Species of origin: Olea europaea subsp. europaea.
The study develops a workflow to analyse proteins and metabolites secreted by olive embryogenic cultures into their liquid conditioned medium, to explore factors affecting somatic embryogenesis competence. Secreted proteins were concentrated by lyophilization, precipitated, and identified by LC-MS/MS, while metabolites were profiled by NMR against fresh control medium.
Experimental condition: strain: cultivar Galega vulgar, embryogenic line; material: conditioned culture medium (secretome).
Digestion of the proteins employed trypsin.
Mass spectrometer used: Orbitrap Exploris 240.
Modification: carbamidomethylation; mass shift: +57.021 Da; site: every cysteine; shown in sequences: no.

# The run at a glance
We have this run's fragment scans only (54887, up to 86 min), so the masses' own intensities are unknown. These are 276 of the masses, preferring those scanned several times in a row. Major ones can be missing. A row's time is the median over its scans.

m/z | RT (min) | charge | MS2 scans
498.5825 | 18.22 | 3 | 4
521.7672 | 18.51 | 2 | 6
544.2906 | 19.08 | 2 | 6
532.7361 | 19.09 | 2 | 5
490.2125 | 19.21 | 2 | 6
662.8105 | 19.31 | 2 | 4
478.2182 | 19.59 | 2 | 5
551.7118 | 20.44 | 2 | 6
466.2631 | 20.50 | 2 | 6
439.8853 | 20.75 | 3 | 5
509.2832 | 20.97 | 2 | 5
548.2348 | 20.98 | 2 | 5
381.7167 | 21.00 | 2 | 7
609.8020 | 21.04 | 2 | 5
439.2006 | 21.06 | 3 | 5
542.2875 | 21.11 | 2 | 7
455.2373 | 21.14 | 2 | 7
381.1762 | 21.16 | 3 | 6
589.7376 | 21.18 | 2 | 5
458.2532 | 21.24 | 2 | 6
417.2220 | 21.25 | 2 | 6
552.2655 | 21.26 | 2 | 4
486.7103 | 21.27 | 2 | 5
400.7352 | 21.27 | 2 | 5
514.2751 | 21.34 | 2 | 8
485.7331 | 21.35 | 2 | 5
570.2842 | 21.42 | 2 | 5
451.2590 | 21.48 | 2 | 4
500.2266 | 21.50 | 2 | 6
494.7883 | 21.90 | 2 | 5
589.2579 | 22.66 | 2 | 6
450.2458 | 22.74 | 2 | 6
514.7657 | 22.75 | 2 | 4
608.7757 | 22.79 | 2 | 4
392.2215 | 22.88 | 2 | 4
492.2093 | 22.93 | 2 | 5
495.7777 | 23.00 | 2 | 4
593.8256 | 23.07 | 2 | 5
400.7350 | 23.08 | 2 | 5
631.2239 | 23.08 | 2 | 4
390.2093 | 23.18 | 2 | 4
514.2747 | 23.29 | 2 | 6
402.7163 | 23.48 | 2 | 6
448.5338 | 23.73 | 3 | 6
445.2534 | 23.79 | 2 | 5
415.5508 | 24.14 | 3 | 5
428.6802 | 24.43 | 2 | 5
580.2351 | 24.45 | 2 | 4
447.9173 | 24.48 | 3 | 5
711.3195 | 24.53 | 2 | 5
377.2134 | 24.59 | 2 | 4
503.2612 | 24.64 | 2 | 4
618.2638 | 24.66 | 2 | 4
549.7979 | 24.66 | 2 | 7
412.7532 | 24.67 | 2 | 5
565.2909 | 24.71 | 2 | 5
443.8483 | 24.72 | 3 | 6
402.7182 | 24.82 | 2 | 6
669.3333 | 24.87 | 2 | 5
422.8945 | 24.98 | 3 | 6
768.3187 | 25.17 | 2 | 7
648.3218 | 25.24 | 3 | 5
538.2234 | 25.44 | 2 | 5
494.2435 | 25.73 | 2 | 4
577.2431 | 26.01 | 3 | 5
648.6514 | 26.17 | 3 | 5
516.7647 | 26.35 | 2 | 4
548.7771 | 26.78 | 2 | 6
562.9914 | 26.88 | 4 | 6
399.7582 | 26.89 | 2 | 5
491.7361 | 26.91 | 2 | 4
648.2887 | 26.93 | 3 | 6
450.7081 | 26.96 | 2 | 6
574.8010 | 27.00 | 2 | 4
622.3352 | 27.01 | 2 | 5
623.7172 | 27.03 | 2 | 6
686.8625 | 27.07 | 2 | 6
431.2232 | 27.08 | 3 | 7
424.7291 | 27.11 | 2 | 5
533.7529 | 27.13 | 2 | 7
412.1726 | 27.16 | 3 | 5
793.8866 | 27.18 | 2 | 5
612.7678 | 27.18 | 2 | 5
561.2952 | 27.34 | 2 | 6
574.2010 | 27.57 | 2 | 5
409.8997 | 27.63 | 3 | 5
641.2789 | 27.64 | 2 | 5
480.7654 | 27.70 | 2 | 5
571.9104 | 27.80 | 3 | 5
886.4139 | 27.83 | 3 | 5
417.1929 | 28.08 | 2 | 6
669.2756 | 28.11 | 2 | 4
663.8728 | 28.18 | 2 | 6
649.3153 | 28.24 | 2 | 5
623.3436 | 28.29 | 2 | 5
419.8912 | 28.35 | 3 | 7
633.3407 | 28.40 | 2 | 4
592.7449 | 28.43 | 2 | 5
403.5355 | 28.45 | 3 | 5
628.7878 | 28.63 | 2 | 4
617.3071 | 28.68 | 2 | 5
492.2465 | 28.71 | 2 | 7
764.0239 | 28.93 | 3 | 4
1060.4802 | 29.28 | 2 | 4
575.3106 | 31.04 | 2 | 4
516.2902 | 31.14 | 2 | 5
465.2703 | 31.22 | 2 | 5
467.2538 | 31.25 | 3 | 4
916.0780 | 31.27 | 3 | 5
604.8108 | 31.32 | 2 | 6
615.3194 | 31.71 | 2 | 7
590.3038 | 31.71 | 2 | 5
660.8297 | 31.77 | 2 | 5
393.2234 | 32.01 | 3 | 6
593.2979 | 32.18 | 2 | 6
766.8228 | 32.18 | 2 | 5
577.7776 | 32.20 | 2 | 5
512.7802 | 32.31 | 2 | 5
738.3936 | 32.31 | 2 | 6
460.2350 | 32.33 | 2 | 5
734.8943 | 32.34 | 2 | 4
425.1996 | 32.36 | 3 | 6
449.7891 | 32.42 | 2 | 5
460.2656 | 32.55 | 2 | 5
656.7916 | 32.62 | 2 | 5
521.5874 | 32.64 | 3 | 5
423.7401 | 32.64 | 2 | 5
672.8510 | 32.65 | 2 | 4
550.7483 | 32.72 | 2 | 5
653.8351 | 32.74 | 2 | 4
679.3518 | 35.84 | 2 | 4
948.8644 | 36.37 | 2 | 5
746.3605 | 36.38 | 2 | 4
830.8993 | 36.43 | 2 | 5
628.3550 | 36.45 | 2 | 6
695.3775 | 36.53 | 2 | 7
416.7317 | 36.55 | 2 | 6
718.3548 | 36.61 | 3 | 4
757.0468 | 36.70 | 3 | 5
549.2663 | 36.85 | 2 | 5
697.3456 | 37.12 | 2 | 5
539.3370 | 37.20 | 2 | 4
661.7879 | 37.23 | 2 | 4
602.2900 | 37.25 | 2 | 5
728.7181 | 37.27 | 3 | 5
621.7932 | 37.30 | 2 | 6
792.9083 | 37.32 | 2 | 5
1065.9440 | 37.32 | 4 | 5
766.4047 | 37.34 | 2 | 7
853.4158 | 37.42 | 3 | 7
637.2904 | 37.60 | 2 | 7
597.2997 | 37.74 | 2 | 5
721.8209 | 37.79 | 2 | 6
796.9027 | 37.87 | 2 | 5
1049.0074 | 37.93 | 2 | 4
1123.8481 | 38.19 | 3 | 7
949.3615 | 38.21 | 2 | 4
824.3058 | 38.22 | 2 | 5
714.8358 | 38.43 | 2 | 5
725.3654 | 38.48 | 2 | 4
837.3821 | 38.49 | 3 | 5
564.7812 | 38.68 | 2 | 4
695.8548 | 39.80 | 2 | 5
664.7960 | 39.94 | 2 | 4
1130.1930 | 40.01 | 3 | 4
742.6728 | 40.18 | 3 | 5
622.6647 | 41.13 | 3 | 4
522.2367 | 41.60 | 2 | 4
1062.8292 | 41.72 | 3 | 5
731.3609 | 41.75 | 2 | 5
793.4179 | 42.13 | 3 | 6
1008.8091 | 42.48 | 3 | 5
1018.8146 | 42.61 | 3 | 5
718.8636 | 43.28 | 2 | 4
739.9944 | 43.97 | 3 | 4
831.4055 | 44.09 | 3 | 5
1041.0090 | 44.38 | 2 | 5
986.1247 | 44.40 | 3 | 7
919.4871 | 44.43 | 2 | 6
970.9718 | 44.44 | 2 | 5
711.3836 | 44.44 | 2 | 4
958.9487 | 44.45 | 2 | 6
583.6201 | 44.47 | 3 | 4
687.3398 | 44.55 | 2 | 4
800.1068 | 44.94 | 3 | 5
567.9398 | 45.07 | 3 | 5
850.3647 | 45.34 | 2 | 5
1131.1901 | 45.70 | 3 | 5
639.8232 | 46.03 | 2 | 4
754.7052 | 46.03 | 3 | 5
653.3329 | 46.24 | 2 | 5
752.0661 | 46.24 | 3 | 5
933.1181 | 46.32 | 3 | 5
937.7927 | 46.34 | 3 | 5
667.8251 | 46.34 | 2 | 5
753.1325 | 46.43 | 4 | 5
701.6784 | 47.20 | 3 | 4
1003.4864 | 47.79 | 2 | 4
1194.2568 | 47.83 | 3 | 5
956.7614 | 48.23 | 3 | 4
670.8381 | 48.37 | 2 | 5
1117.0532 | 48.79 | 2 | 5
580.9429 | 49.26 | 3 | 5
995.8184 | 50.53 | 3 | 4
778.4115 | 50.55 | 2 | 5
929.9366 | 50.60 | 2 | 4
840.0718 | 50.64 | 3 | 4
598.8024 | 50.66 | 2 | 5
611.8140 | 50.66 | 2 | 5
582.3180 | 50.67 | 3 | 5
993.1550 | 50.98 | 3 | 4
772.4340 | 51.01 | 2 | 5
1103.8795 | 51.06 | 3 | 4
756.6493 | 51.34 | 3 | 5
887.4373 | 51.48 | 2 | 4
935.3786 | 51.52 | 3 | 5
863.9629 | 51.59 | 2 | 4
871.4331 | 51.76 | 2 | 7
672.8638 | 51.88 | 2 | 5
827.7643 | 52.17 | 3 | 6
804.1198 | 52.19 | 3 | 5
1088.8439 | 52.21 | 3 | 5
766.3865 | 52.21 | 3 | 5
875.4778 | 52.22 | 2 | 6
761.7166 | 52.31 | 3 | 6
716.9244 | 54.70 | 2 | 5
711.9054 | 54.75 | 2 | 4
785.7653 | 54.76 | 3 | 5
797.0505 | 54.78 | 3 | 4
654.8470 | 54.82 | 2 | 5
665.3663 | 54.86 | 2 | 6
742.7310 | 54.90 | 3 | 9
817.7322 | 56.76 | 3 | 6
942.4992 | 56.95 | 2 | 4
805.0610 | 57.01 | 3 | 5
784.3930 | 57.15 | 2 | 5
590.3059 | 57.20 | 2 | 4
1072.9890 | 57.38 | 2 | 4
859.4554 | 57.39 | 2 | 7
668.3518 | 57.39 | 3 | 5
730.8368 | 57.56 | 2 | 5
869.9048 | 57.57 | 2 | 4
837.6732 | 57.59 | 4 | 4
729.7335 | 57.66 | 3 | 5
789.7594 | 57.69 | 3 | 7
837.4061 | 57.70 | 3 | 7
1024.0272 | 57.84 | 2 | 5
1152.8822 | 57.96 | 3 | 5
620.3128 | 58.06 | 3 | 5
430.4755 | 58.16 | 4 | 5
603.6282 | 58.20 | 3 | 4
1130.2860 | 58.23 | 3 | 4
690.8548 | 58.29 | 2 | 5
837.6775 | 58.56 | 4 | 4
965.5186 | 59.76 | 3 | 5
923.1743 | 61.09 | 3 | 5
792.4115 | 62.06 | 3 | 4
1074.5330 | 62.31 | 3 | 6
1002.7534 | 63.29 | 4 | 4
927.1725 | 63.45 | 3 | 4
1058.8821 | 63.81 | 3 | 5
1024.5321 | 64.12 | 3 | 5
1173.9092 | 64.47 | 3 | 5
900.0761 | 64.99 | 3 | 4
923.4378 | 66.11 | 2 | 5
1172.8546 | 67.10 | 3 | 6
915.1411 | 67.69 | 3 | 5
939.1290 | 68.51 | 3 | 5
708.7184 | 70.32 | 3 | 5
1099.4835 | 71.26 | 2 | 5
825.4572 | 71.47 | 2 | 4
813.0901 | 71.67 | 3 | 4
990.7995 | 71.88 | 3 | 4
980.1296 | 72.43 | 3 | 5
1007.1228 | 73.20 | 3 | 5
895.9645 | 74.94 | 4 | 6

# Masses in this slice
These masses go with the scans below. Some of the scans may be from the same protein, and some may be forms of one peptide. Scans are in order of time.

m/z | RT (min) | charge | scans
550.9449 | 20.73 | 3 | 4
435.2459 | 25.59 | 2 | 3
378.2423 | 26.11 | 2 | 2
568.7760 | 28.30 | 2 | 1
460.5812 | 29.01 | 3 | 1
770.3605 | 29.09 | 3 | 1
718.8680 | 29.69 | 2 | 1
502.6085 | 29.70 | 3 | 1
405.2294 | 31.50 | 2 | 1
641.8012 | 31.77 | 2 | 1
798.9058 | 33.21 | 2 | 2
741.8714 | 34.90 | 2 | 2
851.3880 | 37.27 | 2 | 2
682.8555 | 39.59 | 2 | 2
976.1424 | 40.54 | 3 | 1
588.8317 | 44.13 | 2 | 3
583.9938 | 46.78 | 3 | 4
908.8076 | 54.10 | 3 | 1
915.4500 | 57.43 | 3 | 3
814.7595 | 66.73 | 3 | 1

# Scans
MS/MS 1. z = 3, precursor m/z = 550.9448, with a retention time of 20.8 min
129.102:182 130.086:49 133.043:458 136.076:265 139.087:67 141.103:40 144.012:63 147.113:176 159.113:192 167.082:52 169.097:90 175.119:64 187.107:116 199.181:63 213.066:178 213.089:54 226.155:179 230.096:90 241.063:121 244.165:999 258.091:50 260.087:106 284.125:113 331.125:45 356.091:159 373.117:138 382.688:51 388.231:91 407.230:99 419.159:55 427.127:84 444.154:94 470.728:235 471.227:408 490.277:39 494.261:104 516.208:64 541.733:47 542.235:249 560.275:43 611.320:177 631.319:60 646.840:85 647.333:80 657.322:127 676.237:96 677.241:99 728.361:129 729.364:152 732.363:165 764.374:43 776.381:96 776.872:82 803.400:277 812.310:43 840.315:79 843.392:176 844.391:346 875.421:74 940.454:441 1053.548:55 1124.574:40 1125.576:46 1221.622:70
What it could be: {"VSGDAPAIHATAGDNVR": "confident, 99%"}
Source protein: Cytochrome b561 and DOMON domain-containing At5g47530-like (OLEA9_A106414, A0A8S0UDG1)
Matched peaks:
* 940.454 = y9
* 803.400 = y8
* 470.728 = y9(2+)
* 159.113 = a2
* 611.320 = y12(2+)
* 732.363 = y7
* 187.107 = b2
* 284.125 = internal DAP
* 260.087 = internal SGD
* 776.381 = y16(2+)
* 388.231 = y3
* 169.097 = b2-H2O
* 646.840 = y13(2+)
* 1221.622 = y12
* 175.119 = y1
* 631.319 = y6
* 1053.548 = y10
* 1125.576 = y11 iso1
* 331.125 = internal SGDA
* 560.275 = y5
* 1124.574 = y11
* 490.277 = internal PAIHA
Likely interfering peptide: CPDAYSYPK (2+, m/z 550.74): y1 147.113, y2 244.165, b2 258.091, b3 373.117, y3 407.230, b4 444.154, y4 494.261, y5 657.322, y6 728.361, y7 843.392

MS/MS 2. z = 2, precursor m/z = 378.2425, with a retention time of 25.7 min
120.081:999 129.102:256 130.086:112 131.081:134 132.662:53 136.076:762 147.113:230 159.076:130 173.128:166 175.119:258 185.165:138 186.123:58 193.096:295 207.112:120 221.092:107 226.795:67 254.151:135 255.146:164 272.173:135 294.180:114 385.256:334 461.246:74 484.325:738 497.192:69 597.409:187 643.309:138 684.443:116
What it could be: {"ASIVLPR": "confident, 99%"}
Source protein: Cytochrome b561 and DOMON domain-containing At5g47530-like (OLEA9_A106414, A0A8S0UDG1)
Matched peaks:
* 484.325 = y4
* 385.256 = y3
* 175.119 = y1
* 597.409 = y5
* 255.146 = y2-NH3
* 272.173 = y2
* 254.151 = b3-H2O
* 131.081 = a2
* 159.076 = b2
* 684.443 = y6

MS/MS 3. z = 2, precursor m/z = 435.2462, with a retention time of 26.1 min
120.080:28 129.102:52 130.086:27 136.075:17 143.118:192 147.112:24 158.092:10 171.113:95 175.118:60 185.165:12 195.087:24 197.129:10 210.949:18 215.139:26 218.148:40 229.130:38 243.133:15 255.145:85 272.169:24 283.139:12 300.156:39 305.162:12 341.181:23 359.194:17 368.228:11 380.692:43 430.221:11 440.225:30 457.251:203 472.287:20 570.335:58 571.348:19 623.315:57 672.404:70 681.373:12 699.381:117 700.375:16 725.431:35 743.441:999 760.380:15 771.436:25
What it could be: {"GIELPGQR": "probable, 95%"}
Source protein: Probable polygalacturonase (OLEA9_A047113, A0A8S0R9I5)
Matched peaks:
* 457.251 = y4
* 143.118 = a2
* 699.381 = y6
* 171.113 = b2
* 175.118 = y1
* 570.335 = y5
* 300.156 = b3
* 229.130 = y4(2+)
* 440.225 = y4-NH3
* 283.139 = internal PGQ
* 681.373 = y6-H2O
* 158.092 = y1-NH3

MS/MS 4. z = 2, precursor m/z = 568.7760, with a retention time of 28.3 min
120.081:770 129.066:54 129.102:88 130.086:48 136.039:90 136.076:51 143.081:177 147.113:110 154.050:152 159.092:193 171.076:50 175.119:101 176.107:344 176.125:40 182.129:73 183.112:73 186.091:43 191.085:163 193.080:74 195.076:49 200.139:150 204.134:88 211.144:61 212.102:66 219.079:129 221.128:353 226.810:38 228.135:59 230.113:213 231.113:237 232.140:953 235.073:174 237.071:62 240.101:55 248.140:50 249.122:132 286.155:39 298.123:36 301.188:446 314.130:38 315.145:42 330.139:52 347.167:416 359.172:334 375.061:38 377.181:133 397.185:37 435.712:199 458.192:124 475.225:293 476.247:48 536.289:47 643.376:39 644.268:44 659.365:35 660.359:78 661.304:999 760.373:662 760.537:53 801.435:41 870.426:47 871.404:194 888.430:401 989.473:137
What it could be: {"FTQVWQN[+0.9840]GR": "confident, 99%"}
Source protein: Cytochrome b561 and DOMON domain-containing At5g47530-like (OLEA9_A106414, A0A8S0UDG1)
Matched peaks:
* 661.304 = y5
* 232.140 = y2
* 120.081 = imm(F)
* 760.373 = y6
* 347.167 = y3
* 888.430 = y7
* 221.128 = a2
* 359.172 = b3-H2O
* 475.225 = y4
* 231.113 = b2-H2O
* 230.113 = internal TQ
* 871.404 = y7-NH3
* 159.092 = imm(W)
* 200.139 = internal QV-CO
* 989.473 = y8
* 377.181 = b3
* 249.122 = b2
* 175.119 = y1
* 212.102 = internal TQ-H2O
* 228.135 = internal QV
* 330.139 = y3-NH3
* 476.247 = b4
* 315.145 = internal WQ
* 286.155 = internal VW

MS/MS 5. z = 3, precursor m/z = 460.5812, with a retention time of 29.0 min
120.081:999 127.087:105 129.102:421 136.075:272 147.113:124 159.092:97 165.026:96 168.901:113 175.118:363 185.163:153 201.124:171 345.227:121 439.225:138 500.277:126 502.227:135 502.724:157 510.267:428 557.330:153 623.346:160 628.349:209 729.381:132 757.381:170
What it could be: {"TRLEQEIATYR": "confident, 98%"}
Source protein: Keratin, type I cytoskeletal 14 (KRT14, P02533, Homo sapiens) (or a close relative), a common contaminant
Matched peaks:
* 510.267 = y4
* 175.118 = y1
* 136.075 = imm(Y)
* 628.349 = b5
* 757.381 = b6
* 623.346 = y5
* 439.225 = y3
* 729.381 = a6
* 500.277 = b4

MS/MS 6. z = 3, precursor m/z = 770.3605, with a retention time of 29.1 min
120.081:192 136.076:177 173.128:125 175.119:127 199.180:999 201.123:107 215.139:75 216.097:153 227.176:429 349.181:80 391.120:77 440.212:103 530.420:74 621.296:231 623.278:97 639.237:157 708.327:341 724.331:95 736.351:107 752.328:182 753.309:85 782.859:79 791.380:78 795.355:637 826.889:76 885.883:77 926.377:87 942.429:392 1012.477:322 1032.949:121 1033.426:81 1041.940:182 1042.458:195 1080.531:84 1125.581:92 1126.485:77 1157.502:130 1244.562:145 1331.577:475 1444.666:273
What it could be: {"LLEGEDAHLSSSQFSSGSQSSR": "confident, 99%"}
Source protein: Keratin, type I cytoskeletal 14 (KRT14, P02533, Homo sapiens) (or a close relative), a common contaminant
Matched peaks:
* 199.180 = a2
* 795.355 = y8
* 1331.577 = y13
* 227.176 = b2
* 942.429 = y9
* 708.327 = y7
* 1444.666 = y14
* 621.296 = y6
* 120.081 = imm(F)
* 1041.940 = y20(2+)
* 216.097 = internal SQ
* 1244.562 = y12
* 1157.502 = y11
* 175.119 = y1
* 173.128 = internal LS-CO
* 1032.949 = y20-H2O(2+)
* 201.123 = internal LS
* 1033.426 = y20-NH3(2+)
* 349.181 = y3
* 782.859 = y15-NH3(2+)
* 791.380 = y15(2+)
* 826.889 = y16(2+)

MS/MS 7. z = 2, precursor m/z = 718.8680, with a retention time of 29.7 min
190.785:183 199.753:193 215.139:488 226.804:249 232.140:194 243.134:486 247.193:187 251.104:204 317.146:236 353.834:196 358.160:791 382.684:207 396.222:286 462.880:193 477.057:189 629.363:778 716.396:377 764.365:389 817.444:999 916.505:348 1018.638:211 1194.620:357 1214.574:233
What it could be: {"IEDYVTSPQGLSK": "confident, 99%"}
Source protein: PI-PLC X domain-containing At5g67130-like (OLEA9_A040140, A0A8S0RD92)
Matched peaks:
* 817.444 = y8
* 358.160 = b3
* 629.363 = y6
* 215.139 = a2
* 243.134 = b2
* 716.396 = y7
* 1194.620 = y11
* 916.505 = y9
* 396.222 = internal PQGL

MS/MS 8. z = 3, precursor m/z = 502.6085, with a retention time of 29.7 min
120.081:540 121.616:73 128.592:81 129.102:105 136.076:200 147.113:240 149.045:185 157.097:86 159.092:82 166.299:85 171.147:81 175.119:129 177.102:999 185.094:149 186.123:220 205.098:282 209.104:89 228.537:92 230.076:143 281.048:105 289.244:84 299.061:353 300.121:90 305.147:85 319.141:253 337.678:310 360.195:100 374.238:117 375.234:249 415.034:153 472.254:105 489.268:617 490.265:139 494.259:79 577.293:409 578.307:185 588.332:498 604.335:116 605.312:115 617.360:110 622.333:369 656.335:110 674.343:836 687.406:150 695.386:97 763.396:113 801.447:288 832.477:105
What it could be: {"LNHLSGPLPSDISR": "probable, 95%"}
Source protein: Probable inactive receptor kinase At1g48480 (OLEA9_A053194, A0A8S0R6F9)
Matched peaks:
* 674.343 = y6
* 577.293 = y5
* 622.333 = b6
* 337.678 = y6(2+)
* 375.234 = y3
* 490.265 = y4
* 175.119 = y1
* 605.312 = b6-NH3
* 656.335 = y6-H2O
* 472.254 = y4-H2O
* 832.477 = b8
* 360.195 = b7(2+)
* 300.121 = internal PSD

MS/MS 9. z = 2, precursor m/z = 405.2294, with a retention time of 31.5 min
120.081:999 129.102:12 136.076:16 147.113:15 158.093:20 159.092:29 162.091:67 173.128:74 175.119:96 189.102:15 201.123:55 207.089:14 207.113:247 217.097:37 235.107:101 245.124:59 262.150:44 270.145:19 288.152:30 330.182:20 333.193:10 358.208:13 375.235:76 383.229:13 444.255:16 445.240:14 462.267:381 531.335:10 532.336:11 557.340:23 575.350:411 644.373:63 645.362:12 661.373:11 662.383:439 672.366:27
What it could be: {"FSLSISR": "confident, 98%"}
Source protein: Peroxidase (OLEA9_A099911, A0A8S0SAY0)
Matched peaks:
* 120.081 = imm(F)
* 662.383 = y6
* 575.350 = y5
* 462.267 = y4
* 207.113 = a2
* 235.107 = b2
* 175.119 = y1
* 375.235 = y3
* 173.128 = internal SL-CO
* 644.373 = y6-H2O
* 245.124 = y2-NH3
* 201.123 = internal SL
* 262.150 = y2
* 217.097 = b2-H2O
* 557.340 = y5-H2O
* 158.093 = y1-NH3
* 330.182 = b3-H2O
* 444.255 = y4-H2O
* 445.240 = y4-NH3
* 358.208 = y3-NH3
* 645.362 = y6-NH3

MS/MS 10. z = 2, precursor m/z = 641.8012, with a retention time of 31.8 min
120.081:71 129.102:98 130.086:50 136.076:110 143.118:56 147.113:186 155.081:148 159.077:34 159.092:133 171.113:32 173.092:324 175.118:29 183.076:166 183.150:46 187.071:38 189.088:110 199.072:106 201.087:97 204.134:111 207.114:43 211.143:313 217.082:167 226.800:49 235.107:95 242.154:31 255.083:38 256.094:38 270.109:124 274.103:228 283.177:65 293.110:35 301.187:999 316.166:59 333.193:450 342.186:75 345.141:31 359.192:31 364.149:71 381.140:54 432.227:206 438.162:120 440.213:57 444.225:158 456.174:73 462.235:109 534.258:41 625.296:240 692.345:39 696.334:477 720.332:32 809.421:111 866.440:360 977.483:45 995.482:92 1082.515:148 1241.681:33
What it could be: {"EASEGIAYEWK": "confident, 99%"}
Source protein: PI-PLC X domain-containing At5g67130-like (OLEA9_A040140, A0A8S0RD92)
Matched peaks:
* 696.334 = y5
* 333.193 = y2
* 866.440 = y7
* 173.092 = a2
* 625.296 = y4
* 274.103 = internal SEG
* 147.113 = y1
* 217.082 = internal SE
* 183.076 = b2-H2O
* 444.225 = y3-H2O
* 1082.515 = y9
* 159.092 = imm(W)
* 270.109 = b3-H2O
* 809.421 = y6
* 189.088 = internal SE-CO
* 136.076 = imm(Y)
* 462.235 = y3
* 199.072 = internal SE-H2O
* 129.102 = y1-H2O
* 201.087 = b2
* 235.107 = internal AY
* 995.482 = y8
* 456.174 = b5-H2O
* 364.149 = internal AYE
* 316.166 = y2-NH3
* 143.118 = internal GI-CO
* 130.086 = y1-NH3
* 207.114 = internal AY-CO
* 256.094 = internal SEG-H2O
* 187.071 = internal EG
* 159.077 = internal AS
* 171.113 = internal GI
* 345.141 = internal ASEG

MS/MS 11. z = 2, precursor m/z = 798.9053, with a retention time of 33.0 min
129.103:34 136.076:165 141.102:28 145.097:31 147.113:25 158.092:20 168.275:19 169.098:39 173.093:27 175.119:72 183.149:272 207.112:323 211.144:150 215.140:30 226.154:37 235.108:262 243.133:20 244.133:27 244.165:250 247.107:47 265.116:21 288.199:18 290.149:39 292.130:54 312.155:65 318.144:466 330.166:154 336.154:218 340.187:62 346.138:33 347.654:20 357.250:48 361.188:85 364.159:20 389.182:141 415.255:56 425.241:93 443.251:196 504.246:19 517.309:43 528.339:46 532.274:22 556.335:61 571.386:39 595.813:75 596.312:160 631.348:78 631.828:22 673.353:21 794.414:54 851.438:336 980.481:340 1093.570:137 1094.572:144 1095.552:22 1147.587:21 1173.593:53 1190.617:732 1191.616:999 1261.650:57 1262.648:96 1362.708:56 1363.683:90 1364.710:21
What it could be: {"AYTAPIEGYNTQLR": "confident, 99%"}
Source protein: Cytochrome b561 and DOMON domain-containing At5g47530-like (OLEA9_A106414, A0A8S0UDG1)
Matched peaks:
* 1191.616 = y10 iso1
* 1190.617 = y10
* 318.144 = b3-H2O
* 980.481 = y8
* 851.438 = y7
* 207.112 = a2
* 183.149 = internal PI-CO
* 235.108 = b2
* 336.154 = b3
* 136.076 = imm(Y)
* 211.144 = internal PI
* 1094.572 = y9 iso1
* 389.182 = b4-H2O
* 1093.570 = y9
* 631.348 = y5
* 595.813 = y10(2+)
* 175.119 = y1
* 340.187 = internal PIE
* 1261.650 = y11
* 1362.708 = y12
* 794.414 = y6
* 1173.593 = y10-NH3
* 247.107 = internal YT-H2O
* 517.309 = y4
* 169.098 = internal AP
* 145.097 = internal TA-CO
* 215.140 = internal IE-CO
* 141.102 = internal AP-CO
* 173.093 = internal TA
* 265.116 = internal YT
* 243.133 = internal IE
* 158.092 = y1-NH3
* 504.246 = b5

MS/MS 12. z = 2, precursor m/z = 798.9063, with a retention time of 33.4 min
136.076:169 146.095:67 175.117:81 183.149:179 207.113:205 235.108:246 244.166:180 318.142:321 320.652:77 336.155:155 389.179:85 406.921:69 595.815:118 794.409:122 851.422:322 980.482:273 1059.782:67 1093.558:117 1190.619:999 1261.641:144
Same precursor as scan 11 and at about the same time. Shared peaks include that scan's y1, y6, y7, y8, y9, y10, y10(2+) and y11.
What it could be: {"AYTAPIEGYNTQLR": "confident, 99%"}
Source protein: Cytochrome b561 and DOMON domain-containing At5g47530-like (OLEA9_A106414, A0A8S0UDG1)
Matched peaks:
* 1190.619 = y10
* 851.422 = y7
* 318.142 = b3-H2O
* 980.482 = y8
* 235.108 = b2
* 207.113 = a2
* 136.076 = imm(Y)
* 336.155 = b3
* 1261.641 = y11
* 794.409 = y6
* 595.815 = y10(2+)
* 1093.558 = y9
* 389.179 = b4-H2O
* 175.117 = y1

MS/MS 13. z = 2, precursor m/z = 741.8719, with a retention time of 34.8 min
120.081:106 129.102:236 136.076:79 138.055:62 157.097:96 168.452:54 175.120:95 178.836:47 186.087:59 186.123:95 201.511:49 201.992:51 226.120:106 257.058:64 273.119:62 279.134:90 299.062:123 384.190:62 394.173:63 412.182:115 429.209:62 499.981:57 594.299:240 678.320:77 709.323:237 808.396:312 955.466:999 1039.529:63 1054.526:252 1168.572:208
What it could be: {"GVSANVFVDNAAYR": "confident, 99%"}
Source protein: Bark storage A (OLEA9_A098060, A0A8S0S1B7)
Matched peaks:
* 955.466 = y8
* 808.396 = y7
* 1054.526 = y9
* 594.299 = y5
* 709.323 = y6
* 129.102 = a2
* 1168.572 = y10
* 412.182 = b5-NH3
* 120.081 = imm(F)
* 226.120 = b3-H2O
* 157.097 = b2
* 175.120 = y1
* 136.076 = imm(Y)
* 429.209 = b5
* 273.119 = internal SAN
* 186.087 = internal AN

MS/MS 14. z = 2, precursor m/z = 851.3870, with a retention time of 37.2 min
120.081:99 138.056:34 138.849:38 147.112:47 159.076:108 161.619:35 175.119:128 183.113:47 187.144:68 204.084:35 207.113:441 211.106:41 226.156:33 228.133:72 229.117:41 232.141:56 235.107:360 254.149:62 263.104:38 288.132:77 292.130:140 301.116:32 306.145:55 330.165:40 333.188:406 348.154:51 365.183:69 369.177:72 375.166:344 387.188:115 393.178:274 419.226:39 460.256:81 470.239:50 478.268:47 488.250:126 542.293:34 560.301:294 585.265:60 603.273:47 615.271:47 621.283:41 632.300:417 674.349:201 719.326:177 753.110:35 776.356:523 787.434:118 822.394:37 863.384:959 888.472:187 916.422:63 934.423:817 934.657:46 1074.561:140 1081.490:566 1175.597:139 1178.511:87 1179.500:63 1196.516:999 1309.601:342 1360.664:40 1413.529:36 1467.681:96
What it could be: {"SFGTIDFASGSPSDTGR": "confident, 99%"}
Source protein: Cytochrome b561 and DOMON domain-containing At5g47530-like (OLEA9_A106414, A0A8S0UDG1)
Matched peaks:
* 1196.516 = y12
* 863.384 = y9
* 934.423 = y10
* 1081.490 = y11
* 776.356 = y8
* 207.113 = a2
* 632.300 = y6
* 333.188 = y3
* 235.107 = b2
* 375.166 = b4-H2O
* 1309.601 = y13
* 393.178 = b4
* 719.326 = y7
* 292.130 = b3
* 175.119 = y1
* 488.250 = b5-H2O
* 387.188 = internal GTID
* 159.076 = internal GT
* 120.081 = imm(F)
* 1467.681 = y15
* 1178.511 = y12-H2O
* 288.132 = internal FGT-H2O
* 365.183 = a4
* 916.422 = y10-H2O
* 1179.500 = y12-NH3
* 232.141 = y2
* 306.145 = internal FGT
* 603.273 = b6-H2O
* 615.271 = y6-NH3
* 229.117 = internal ID
* 621.283 = b6
* 330.165 = internal TID
* 419.226 = internal FGTI
* 263.104 = internal DF

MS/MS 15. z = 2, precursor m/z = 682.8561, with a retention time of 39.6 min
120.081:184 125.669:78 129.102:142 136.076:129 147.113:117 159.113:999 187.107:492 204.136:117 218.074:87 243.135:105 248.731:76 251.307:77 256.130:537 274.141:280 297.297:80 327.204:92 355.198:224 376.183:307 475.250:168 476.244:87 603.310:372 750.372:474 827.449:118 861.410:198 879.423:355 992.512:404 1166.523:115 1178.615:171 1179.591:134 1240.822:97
What it could be: {"SVSVLEFGAVGDGK": "confident, 99%"}
Source protein: Probable polygalacturonase (OLEA9_A047113, A0A8S0R9I5)
Matched peaks:
* 159.113 = a2
* 256.130 = b3-H2O
* 187.107 = b2
* 750.372 = y8
* 992.512 = y10
* 603.310 = y7
* 879.423 = y9
* 376.183 = y4
* 274.141 = b3
* 355.198 = b4-H2O
* 861.410 = y9-H2O
* 120.081 = imm(F)
* 1178.615 = y12
* 475.250 = y5
* 129.102 = y1-H2O
* 204.136 = y2
* 147.113 = y1
* 243.135 = internal LE

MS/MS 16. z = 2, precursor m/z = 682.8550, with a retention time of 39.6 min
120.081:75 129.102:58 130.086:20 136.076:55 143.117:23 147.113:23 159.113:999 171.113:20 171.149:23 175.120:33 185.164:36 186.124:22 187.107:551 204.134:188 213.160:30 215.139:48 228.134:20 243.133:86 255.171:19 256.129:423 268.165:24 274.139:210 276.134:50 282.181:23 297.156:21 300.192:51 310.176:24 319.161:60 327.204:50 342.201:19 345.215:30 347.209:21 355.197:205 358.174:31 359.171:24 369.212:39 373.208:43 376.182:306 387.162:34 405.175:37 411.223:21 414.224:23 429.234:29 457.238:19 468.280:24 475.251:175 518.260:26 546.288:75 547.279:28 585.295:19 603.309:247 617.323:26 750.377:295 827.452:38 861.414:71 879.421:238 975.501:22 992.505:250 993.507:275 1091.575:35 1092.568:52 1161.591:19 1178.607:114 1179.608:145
Same precursor as scan 15 and at about the same time. Recurring here: scan 15's y2, y4, y5, y7, y8, y9, y10 and y12.
What it could be: {"SVSVLEFGAVGDGK": "confident, 99%"}
Source protein: Probable polygalacturonase (OLEA9_A047113, A0A8S0R9I5)
Matched peaks:
* 159.113 = a2
* 187.107 = b2
* 256.129 = b3-H2O
* 376.182 = y4
* 750.377 = y8
* 993.507 = y10 iso1
* 992.505 = y10
* 603.309 = y7
* 879.421 = y9
* 274.139 = b3
* 355.197 = b4-H2O
* 204.134 = y2
* 475.251 = y5
* 1179.608 = y12 iso1
* 1178.607 = y12
* 243.133 = internal LE
* 546.288 = y6
* 120.081 = imm(F)
* 861.414 = y9-H2O
* 319.161 = y3
* 129.102 = y1-H2O
* 300.192 = internal SVL
* 276.134 = internal FGA
* 215.139 = internal LE-CO
* 373.208 = b4
* 405.175 = internal EFGA
* 185.164 = internal VL-CO
* 1091.575 = y11
* 358.174 = y4-H2O
* 213.160 = internal VL
* 345.215 = a4
* 429.234 = internal SVLE
* 468.280 = b5-H2O
* 147.113 = y1
* 282.181 = internal SVL-H2O
* 143.117 = internal AV-CO
* 186.124 = y2-H2O
* 228.134 = internal GAV
* 171.113 = internal AV
* 130.086 = y1-NH3
* 342.201 = internal VLE
* 457.238 = y5-H2O
* 585.295 = y7-H2O

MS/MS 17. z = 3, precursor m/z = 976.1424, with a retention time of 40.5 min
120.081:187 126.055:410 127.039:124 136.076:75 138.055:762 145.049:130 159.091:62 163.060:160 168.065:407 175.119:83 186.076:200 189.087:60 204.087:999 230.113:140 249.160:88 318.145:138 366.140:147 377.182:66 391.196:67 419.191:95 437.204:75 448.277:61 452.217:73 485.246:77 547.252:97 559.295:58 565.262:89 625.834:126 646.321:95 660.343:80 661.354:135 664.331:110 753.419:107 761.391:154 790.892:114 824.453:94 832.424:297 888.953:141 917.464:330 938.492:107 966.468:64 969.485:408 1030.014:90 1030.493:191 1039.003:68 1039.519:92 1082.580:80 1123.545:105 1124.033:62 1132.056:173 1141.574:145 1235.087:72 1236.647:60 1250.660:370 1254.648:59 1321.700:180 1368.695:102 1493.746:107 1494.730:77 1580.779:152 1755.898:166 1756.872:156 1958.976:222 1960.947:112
What it could be: {"TSFTQVWQN[+0.9840]GPVSGDAPAIHATTGNNVR": "probable, 95%"}
Source protein: Cytochrome b561 and DOMON domain-containing At5g47530-like (OLEA9_A106414, A0A8S0UDG1)
Matched peaks:
* 969.485 = y9
* 1250.660 = y12
* 917.464 = y19(2+)
* 832.424 = y8
* 1030.493 = y21-NH3(2+)
* 120.081 = imm(F)
* 1321.700 = y13
* 1132.056 = y22(2+)
* 761.391 = y7
* 1580.779 = y16
* 888.953 = y18(2+)
* 230.113 = internal TQ
* 318.145 = b3-H2O
* 661.354 = y13(2+)
* 625.834 = y12(2+)
* 790.892 = y16(2+)
* 664.331 = b6
* 1493.746 = y15
* 547.252 = b5-H2O
* 646.321 = b6-H2O
* 419.191 = b4-H2O
* 565.262 = b5
* 175.119 = y1
* 1082.580 = y10
* 660.343 = y6
* 485.246 = y9(2+)
* 437.204 = b4
* 1039.003 = y21(2+)
* 377.182 = internal FTQ
* 966.468 = y20-NH3(2+)
* 159.091 = imm(W)
* 189.087 = b2
* 559.295 = y5

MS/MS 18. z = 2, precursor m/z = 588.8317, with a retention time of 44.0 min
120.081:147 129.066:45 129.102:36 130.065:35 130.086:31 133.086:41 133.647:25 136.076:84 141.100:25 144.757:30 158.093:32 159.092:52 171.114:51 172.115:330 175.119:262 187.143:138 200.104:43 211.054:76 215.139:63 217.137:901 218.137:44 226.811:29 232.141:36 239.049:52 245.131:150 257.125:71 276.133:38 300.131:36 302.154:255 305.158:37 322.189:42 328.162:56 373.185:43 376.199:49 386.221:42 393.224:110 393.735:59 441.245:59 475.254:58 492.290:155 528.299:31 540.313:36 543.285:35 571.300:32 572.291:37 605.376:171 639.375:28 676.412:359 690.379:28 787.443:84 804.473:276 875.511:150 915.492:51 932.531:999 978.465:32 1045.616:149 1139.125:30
What it could be: {"MLGAQALVAFR": "confident, 99%"}
Source protein: Cytochrome b561 and DOMON domain-containing At5g47530-like (OLEA9_A106414, A0A8S0UDG1)
Matched peaks:
* 932.531 = y9
* 217.137 = a2
* 676.412 = y6
* 804.473 = y7
* 175.119 = y1
* 302.154 = b3
* 605.376 = y5
* 492.290 = y4
* 245.131 = b2
* 875.511 = y8
* 1045.616 = y10
* 120.081 = imm(F)
* 393.224 = y3
* 787.443 = y7-NH3
* 257.125 = internal GAQ
* 328.162 = internal GAQA
* 171.114 = internal LG
* 915.492 = y9-NH3
* 376.199 = y3-NH3
* 129.066 = internal GA
* 373.185 = b4
* 200.104 = internal AQ
* 322.189 = y2
* 572.291 = b6
* 305.158 = y2-NH3
* 158.093 = y1-NH3

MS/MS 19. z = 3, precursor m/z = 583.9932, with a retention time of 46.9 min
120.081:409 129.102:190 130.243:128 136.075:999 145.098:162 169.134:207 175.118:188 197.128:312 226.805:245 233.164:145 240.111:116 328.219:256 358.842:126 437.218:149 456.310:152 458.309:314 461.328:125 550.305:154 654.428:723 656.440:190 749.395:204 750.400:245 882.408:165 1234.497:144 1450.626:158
What it could be: {"DALHLAGAPSYPVLLGR": "probable, 90%"}
Source protein: Peroxidase (OLEA9_A099911, A0A8S0SAY0)
Matched peaks:
* 136.075 = imm(Y)
* 654.428 = y6
* 458.309 = y4
* 197.128 = internal PV
* 169.134 = internal PV-CO
* 749.395 = b8
* 175.118 = y1
* 550.305 = b5
* 437.218 = b4

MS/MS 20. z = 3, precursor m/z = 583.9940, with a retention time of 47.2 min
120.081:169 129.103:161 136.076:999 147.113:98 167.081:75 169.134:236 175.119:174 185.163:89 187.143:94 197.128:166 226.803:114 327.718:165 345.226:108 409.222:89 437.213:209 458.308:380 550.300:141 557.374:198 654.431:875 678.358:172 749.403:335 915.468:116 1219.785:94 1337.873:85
Same precursor as scan 19 and at about the same time. Recurring here: scan 19's b4, b5, b8, y1, y4 and y6.
What it could be: {"DALHLAGAPSYPVLLGR": "confident, 99%"}
Source protein: Peroxidase (OLEA9_A099911, A0A8S0SAY0)
Matched peaks:
* 136.076 = imm(Y)
* 654.431 = y6
* 458.308 = y4
* 749.403 = b8
* 169.134 = internal PV-CO
* 437.213 = b4
* 557.374 = y5
* 175.119 = y1
* 678.358 = b7
* 197.128 = internal PV
* 327.718 = y6(2+)
* 550.300 = b5
* 915.468 = b10-H2O
* 345.226 = y3
* 409.222 = a4

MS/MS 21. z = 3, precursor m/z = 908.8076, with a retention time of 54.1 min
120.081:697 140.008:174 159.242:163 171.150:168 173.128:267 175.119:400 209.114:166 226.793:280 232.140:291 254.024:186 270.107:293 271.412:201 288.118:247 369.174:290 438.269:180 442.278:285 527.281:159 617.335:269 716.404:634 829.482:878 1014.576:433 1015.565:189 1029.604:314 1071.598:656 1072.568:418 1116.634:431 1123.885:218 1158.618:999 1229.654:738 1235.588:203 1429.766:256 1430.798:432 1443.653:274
What it could be: {"AISNLAGGTSSVDESAFSSLIVQNTVR isolated at M+1": "possible, 50%", "AISN[+0.9840]LAGGTSSVDESAFSSLIVQNTVR": "unlikely, 10%"}
The 1 Da shift has two readings: isotope or deamidation.
Source protein: Bark storage A (OLEA9_A098060, A0A8S0S1B7), if the peptide is right
Matched peaks under the best match:
* 829.482 = y7
* 120.081 = imm(F)
* 716.404 = y6
* 1116.634 = y10
* 175.119 = y1
* 1029.604 = y9
* 270.107 = internal ESA-H2O
* 369.174 = b4-NH3
* 1443.653 = b16-NH3
* 617.335 = y5
* 288.118 = internal ESA

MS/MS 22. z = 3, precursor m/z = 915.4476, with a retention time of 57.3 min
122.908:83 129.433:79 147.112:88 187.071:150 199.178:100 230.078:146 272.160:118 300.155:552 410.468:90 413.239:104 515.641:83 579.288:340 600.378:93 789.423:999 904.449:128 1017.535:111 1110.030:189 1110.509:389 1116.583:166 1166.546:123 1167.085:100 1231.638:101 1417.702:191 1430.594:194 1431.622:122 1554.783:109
What it could be: {"DAIILGSQDYNHWDVIDPLPSYGR": "confident, 99%"}
Source protein: Probable polygalacturonase (OLEA9_A047113, A0A8S0R9I5)
Matched peaks:
* 789.423 = y7
* 300.155 = b3
* 579.288 = y5
* 1417.702 = y12
* 187.071 = b2
* 904.449 = y8
* 1166.546 = y20(2+)
* 272.160 = a3
* 1017.535 = y9
* 1554.783 = y13
* 413.239 = b4
* 1231.638 = y11

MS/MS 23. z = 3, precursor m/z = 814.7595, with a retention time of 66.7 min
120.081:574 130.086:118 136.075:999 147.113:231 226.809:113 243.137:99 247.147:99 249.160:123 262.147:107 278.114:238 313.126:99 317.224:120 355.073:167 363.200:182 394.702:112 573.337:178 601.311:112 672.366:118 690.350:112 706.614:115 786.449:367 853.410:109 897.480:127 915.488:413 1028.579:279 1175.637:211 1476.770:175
What it could be: {"GGYIEGIYISDVFLENVQQGIK": "confident, 99%"}
Source protein: Probable polygalacturonase (OLEA9_A047113, A0A8S0R9I5)
Matched peaks:
* 136.075 = imm(Y)
* 120.081 = imm(F)
* 915.488 = y8
* 786.449 = y7
* 1028.579 = y9
* 278.114 = b3
* 147.113 = y1
* 1175.637 = y10
* 573.337 = y5
* 1476.770 = y13
* 897.480 = y8-H2O
* 317.224 = y3
* 130.086 = y1-NH3
* 690.350 = b7
* 853.410 = b8
* 243.137 = internal IE
* 247.147 = internal VF

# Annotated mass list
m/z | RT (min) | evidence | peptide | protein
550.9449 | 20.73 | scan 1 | VSGDAPAIHATAGDNVR | Cytochrome b561 and DOMON domain-containing At5g47530-like (A0A8S0UDG1)
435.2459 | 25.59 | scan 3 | GIELPGQR | Probable polygalacturonase (A0A8S0R9I5)
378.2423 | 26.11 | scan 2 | ASIVLPR | Cytochrome b561 and DOMON domain-containing At5g47530-like (A0A8S0UDG1)
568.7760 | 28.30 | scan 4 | FTQVWQN[+0.9840]GR | Cytochrome b561 and DOMON domain-containing At5g47530-like (A0A8S0UDG1)
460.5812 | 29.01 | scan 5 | TRLEQEIATYR | KRT14 of Homo sapiens (or a close relative), a contaminant
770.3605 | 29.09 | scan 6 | LLEGEDAHLSSSQFSSGSQSSR | KRT14 of Homo sapiens (or a close relative), a contaminant
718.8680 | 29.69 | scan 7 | IEDYVTSPQGLSK | PI-PLC X domain-containing At5g67130-like (A0A8S0RD92)
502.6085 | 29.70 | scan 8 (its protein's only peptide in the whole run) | LNHLSGPLPSDISR | Probable inactive receptor kinase At1g48480 (A0A8S0R6F9) (rests on one peptide)
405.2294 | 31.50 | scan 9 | FSLSISR | Peroxidase (A0A8S0SAY0)
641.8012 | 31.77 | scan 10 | EASEGIAYEWK | PI-PLC X domain-containing At5g67130-like (A0A8S0RD92)
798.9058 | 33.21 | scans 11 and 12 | AYTAPIEGYNTQLR | Cytochrome b561 and DOMON domain-containing At5g47530-like (A0A8S0UDG1)
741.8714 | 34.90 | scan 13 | GVSANVFVDNAAYR | Bark storage A (A0A8S0S1B7)
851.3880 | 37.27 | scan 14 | SFGTIDFASGSPSDTGR | Cytochrome b561 and DOMON domain-containing At5g47530-like (A0A8S0UDG1)
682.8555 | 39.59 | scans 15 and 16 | SVSVLEFGAVGDGK | Probable polygalacturonase (A0A8S0R9I5)
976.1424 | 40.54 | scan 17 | TSFTQVWQN[+0.9840]GPVSGDAPAIHATTGNNVR | Cytochrome b561 and DOMON domain-containing At5g47530-like (A0A8S0UDG1)
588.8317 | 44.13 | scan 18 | MLGAQALVAFR | Cytochrome b561 and DOMON domain-containing At5g47530-like (A0A8S0UDG1)
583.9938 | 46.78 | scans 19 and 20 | DALHLAGAPSYPVLLGR | Peroxidase (A0A8S0SAY0)
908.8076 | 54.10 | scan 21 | AISNLAGGTSSVDESAFSSLIVQNTVR isolated at M+1 (uncertain) | Bark storage A (A0A8S0S1B7), if the peptide is right
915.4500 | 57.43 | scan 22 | DAIILGSQDYNHWDVIDPLPSYGR | Probable polygalacturonase (A0A8S0R9I5)
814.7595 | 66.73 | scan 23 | GGYIEGIYISDVFLENVQQGIK | Probable polygalacturonase (A0A8S0R9I5)

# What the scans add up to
- Scans 1, 2, 4, 11, 12, 14, 17 and 18: 7 peptides of Cytochrome b561 and DOMON domain-containing At5g47530-like (OLEA9_A106414, A0A8S0UDG1). These scans cover residues 88-98, 106-119, 143-149, 154-196 and 338-365 of its 584 residues.
- Scans 3, 15, 16, 22 and 23: 4 peptides of Probable polygalacturonase (OLEA9_A047113, A0A8S0R9I5). These scans cover residues 35-48, 98-129 and 318-339 of its 451 residues.
- Scans 5 and 6: 2 peptides of Keratin, type I cytoskeletal 14 (KRT14, P02533, Homo sapiens), a common contaminant. These scans cover residues 406-416 and 418-439 of its 472 residues.
- Scans 7 and 10: 2 peptides of PI-PLC X domain-containing At5g67130-like (OLEA9_A040140, A0A8S0RD92). These scans cover residues 205-217 and 264-274 of its 442 residues.
- Scans 9, 19 and 20: 2 peptides of Peroxidase (OLEA9_A099911, A0A8S0SAY0). These scans cover residues 141-157 and 311-317 of its 346 residues.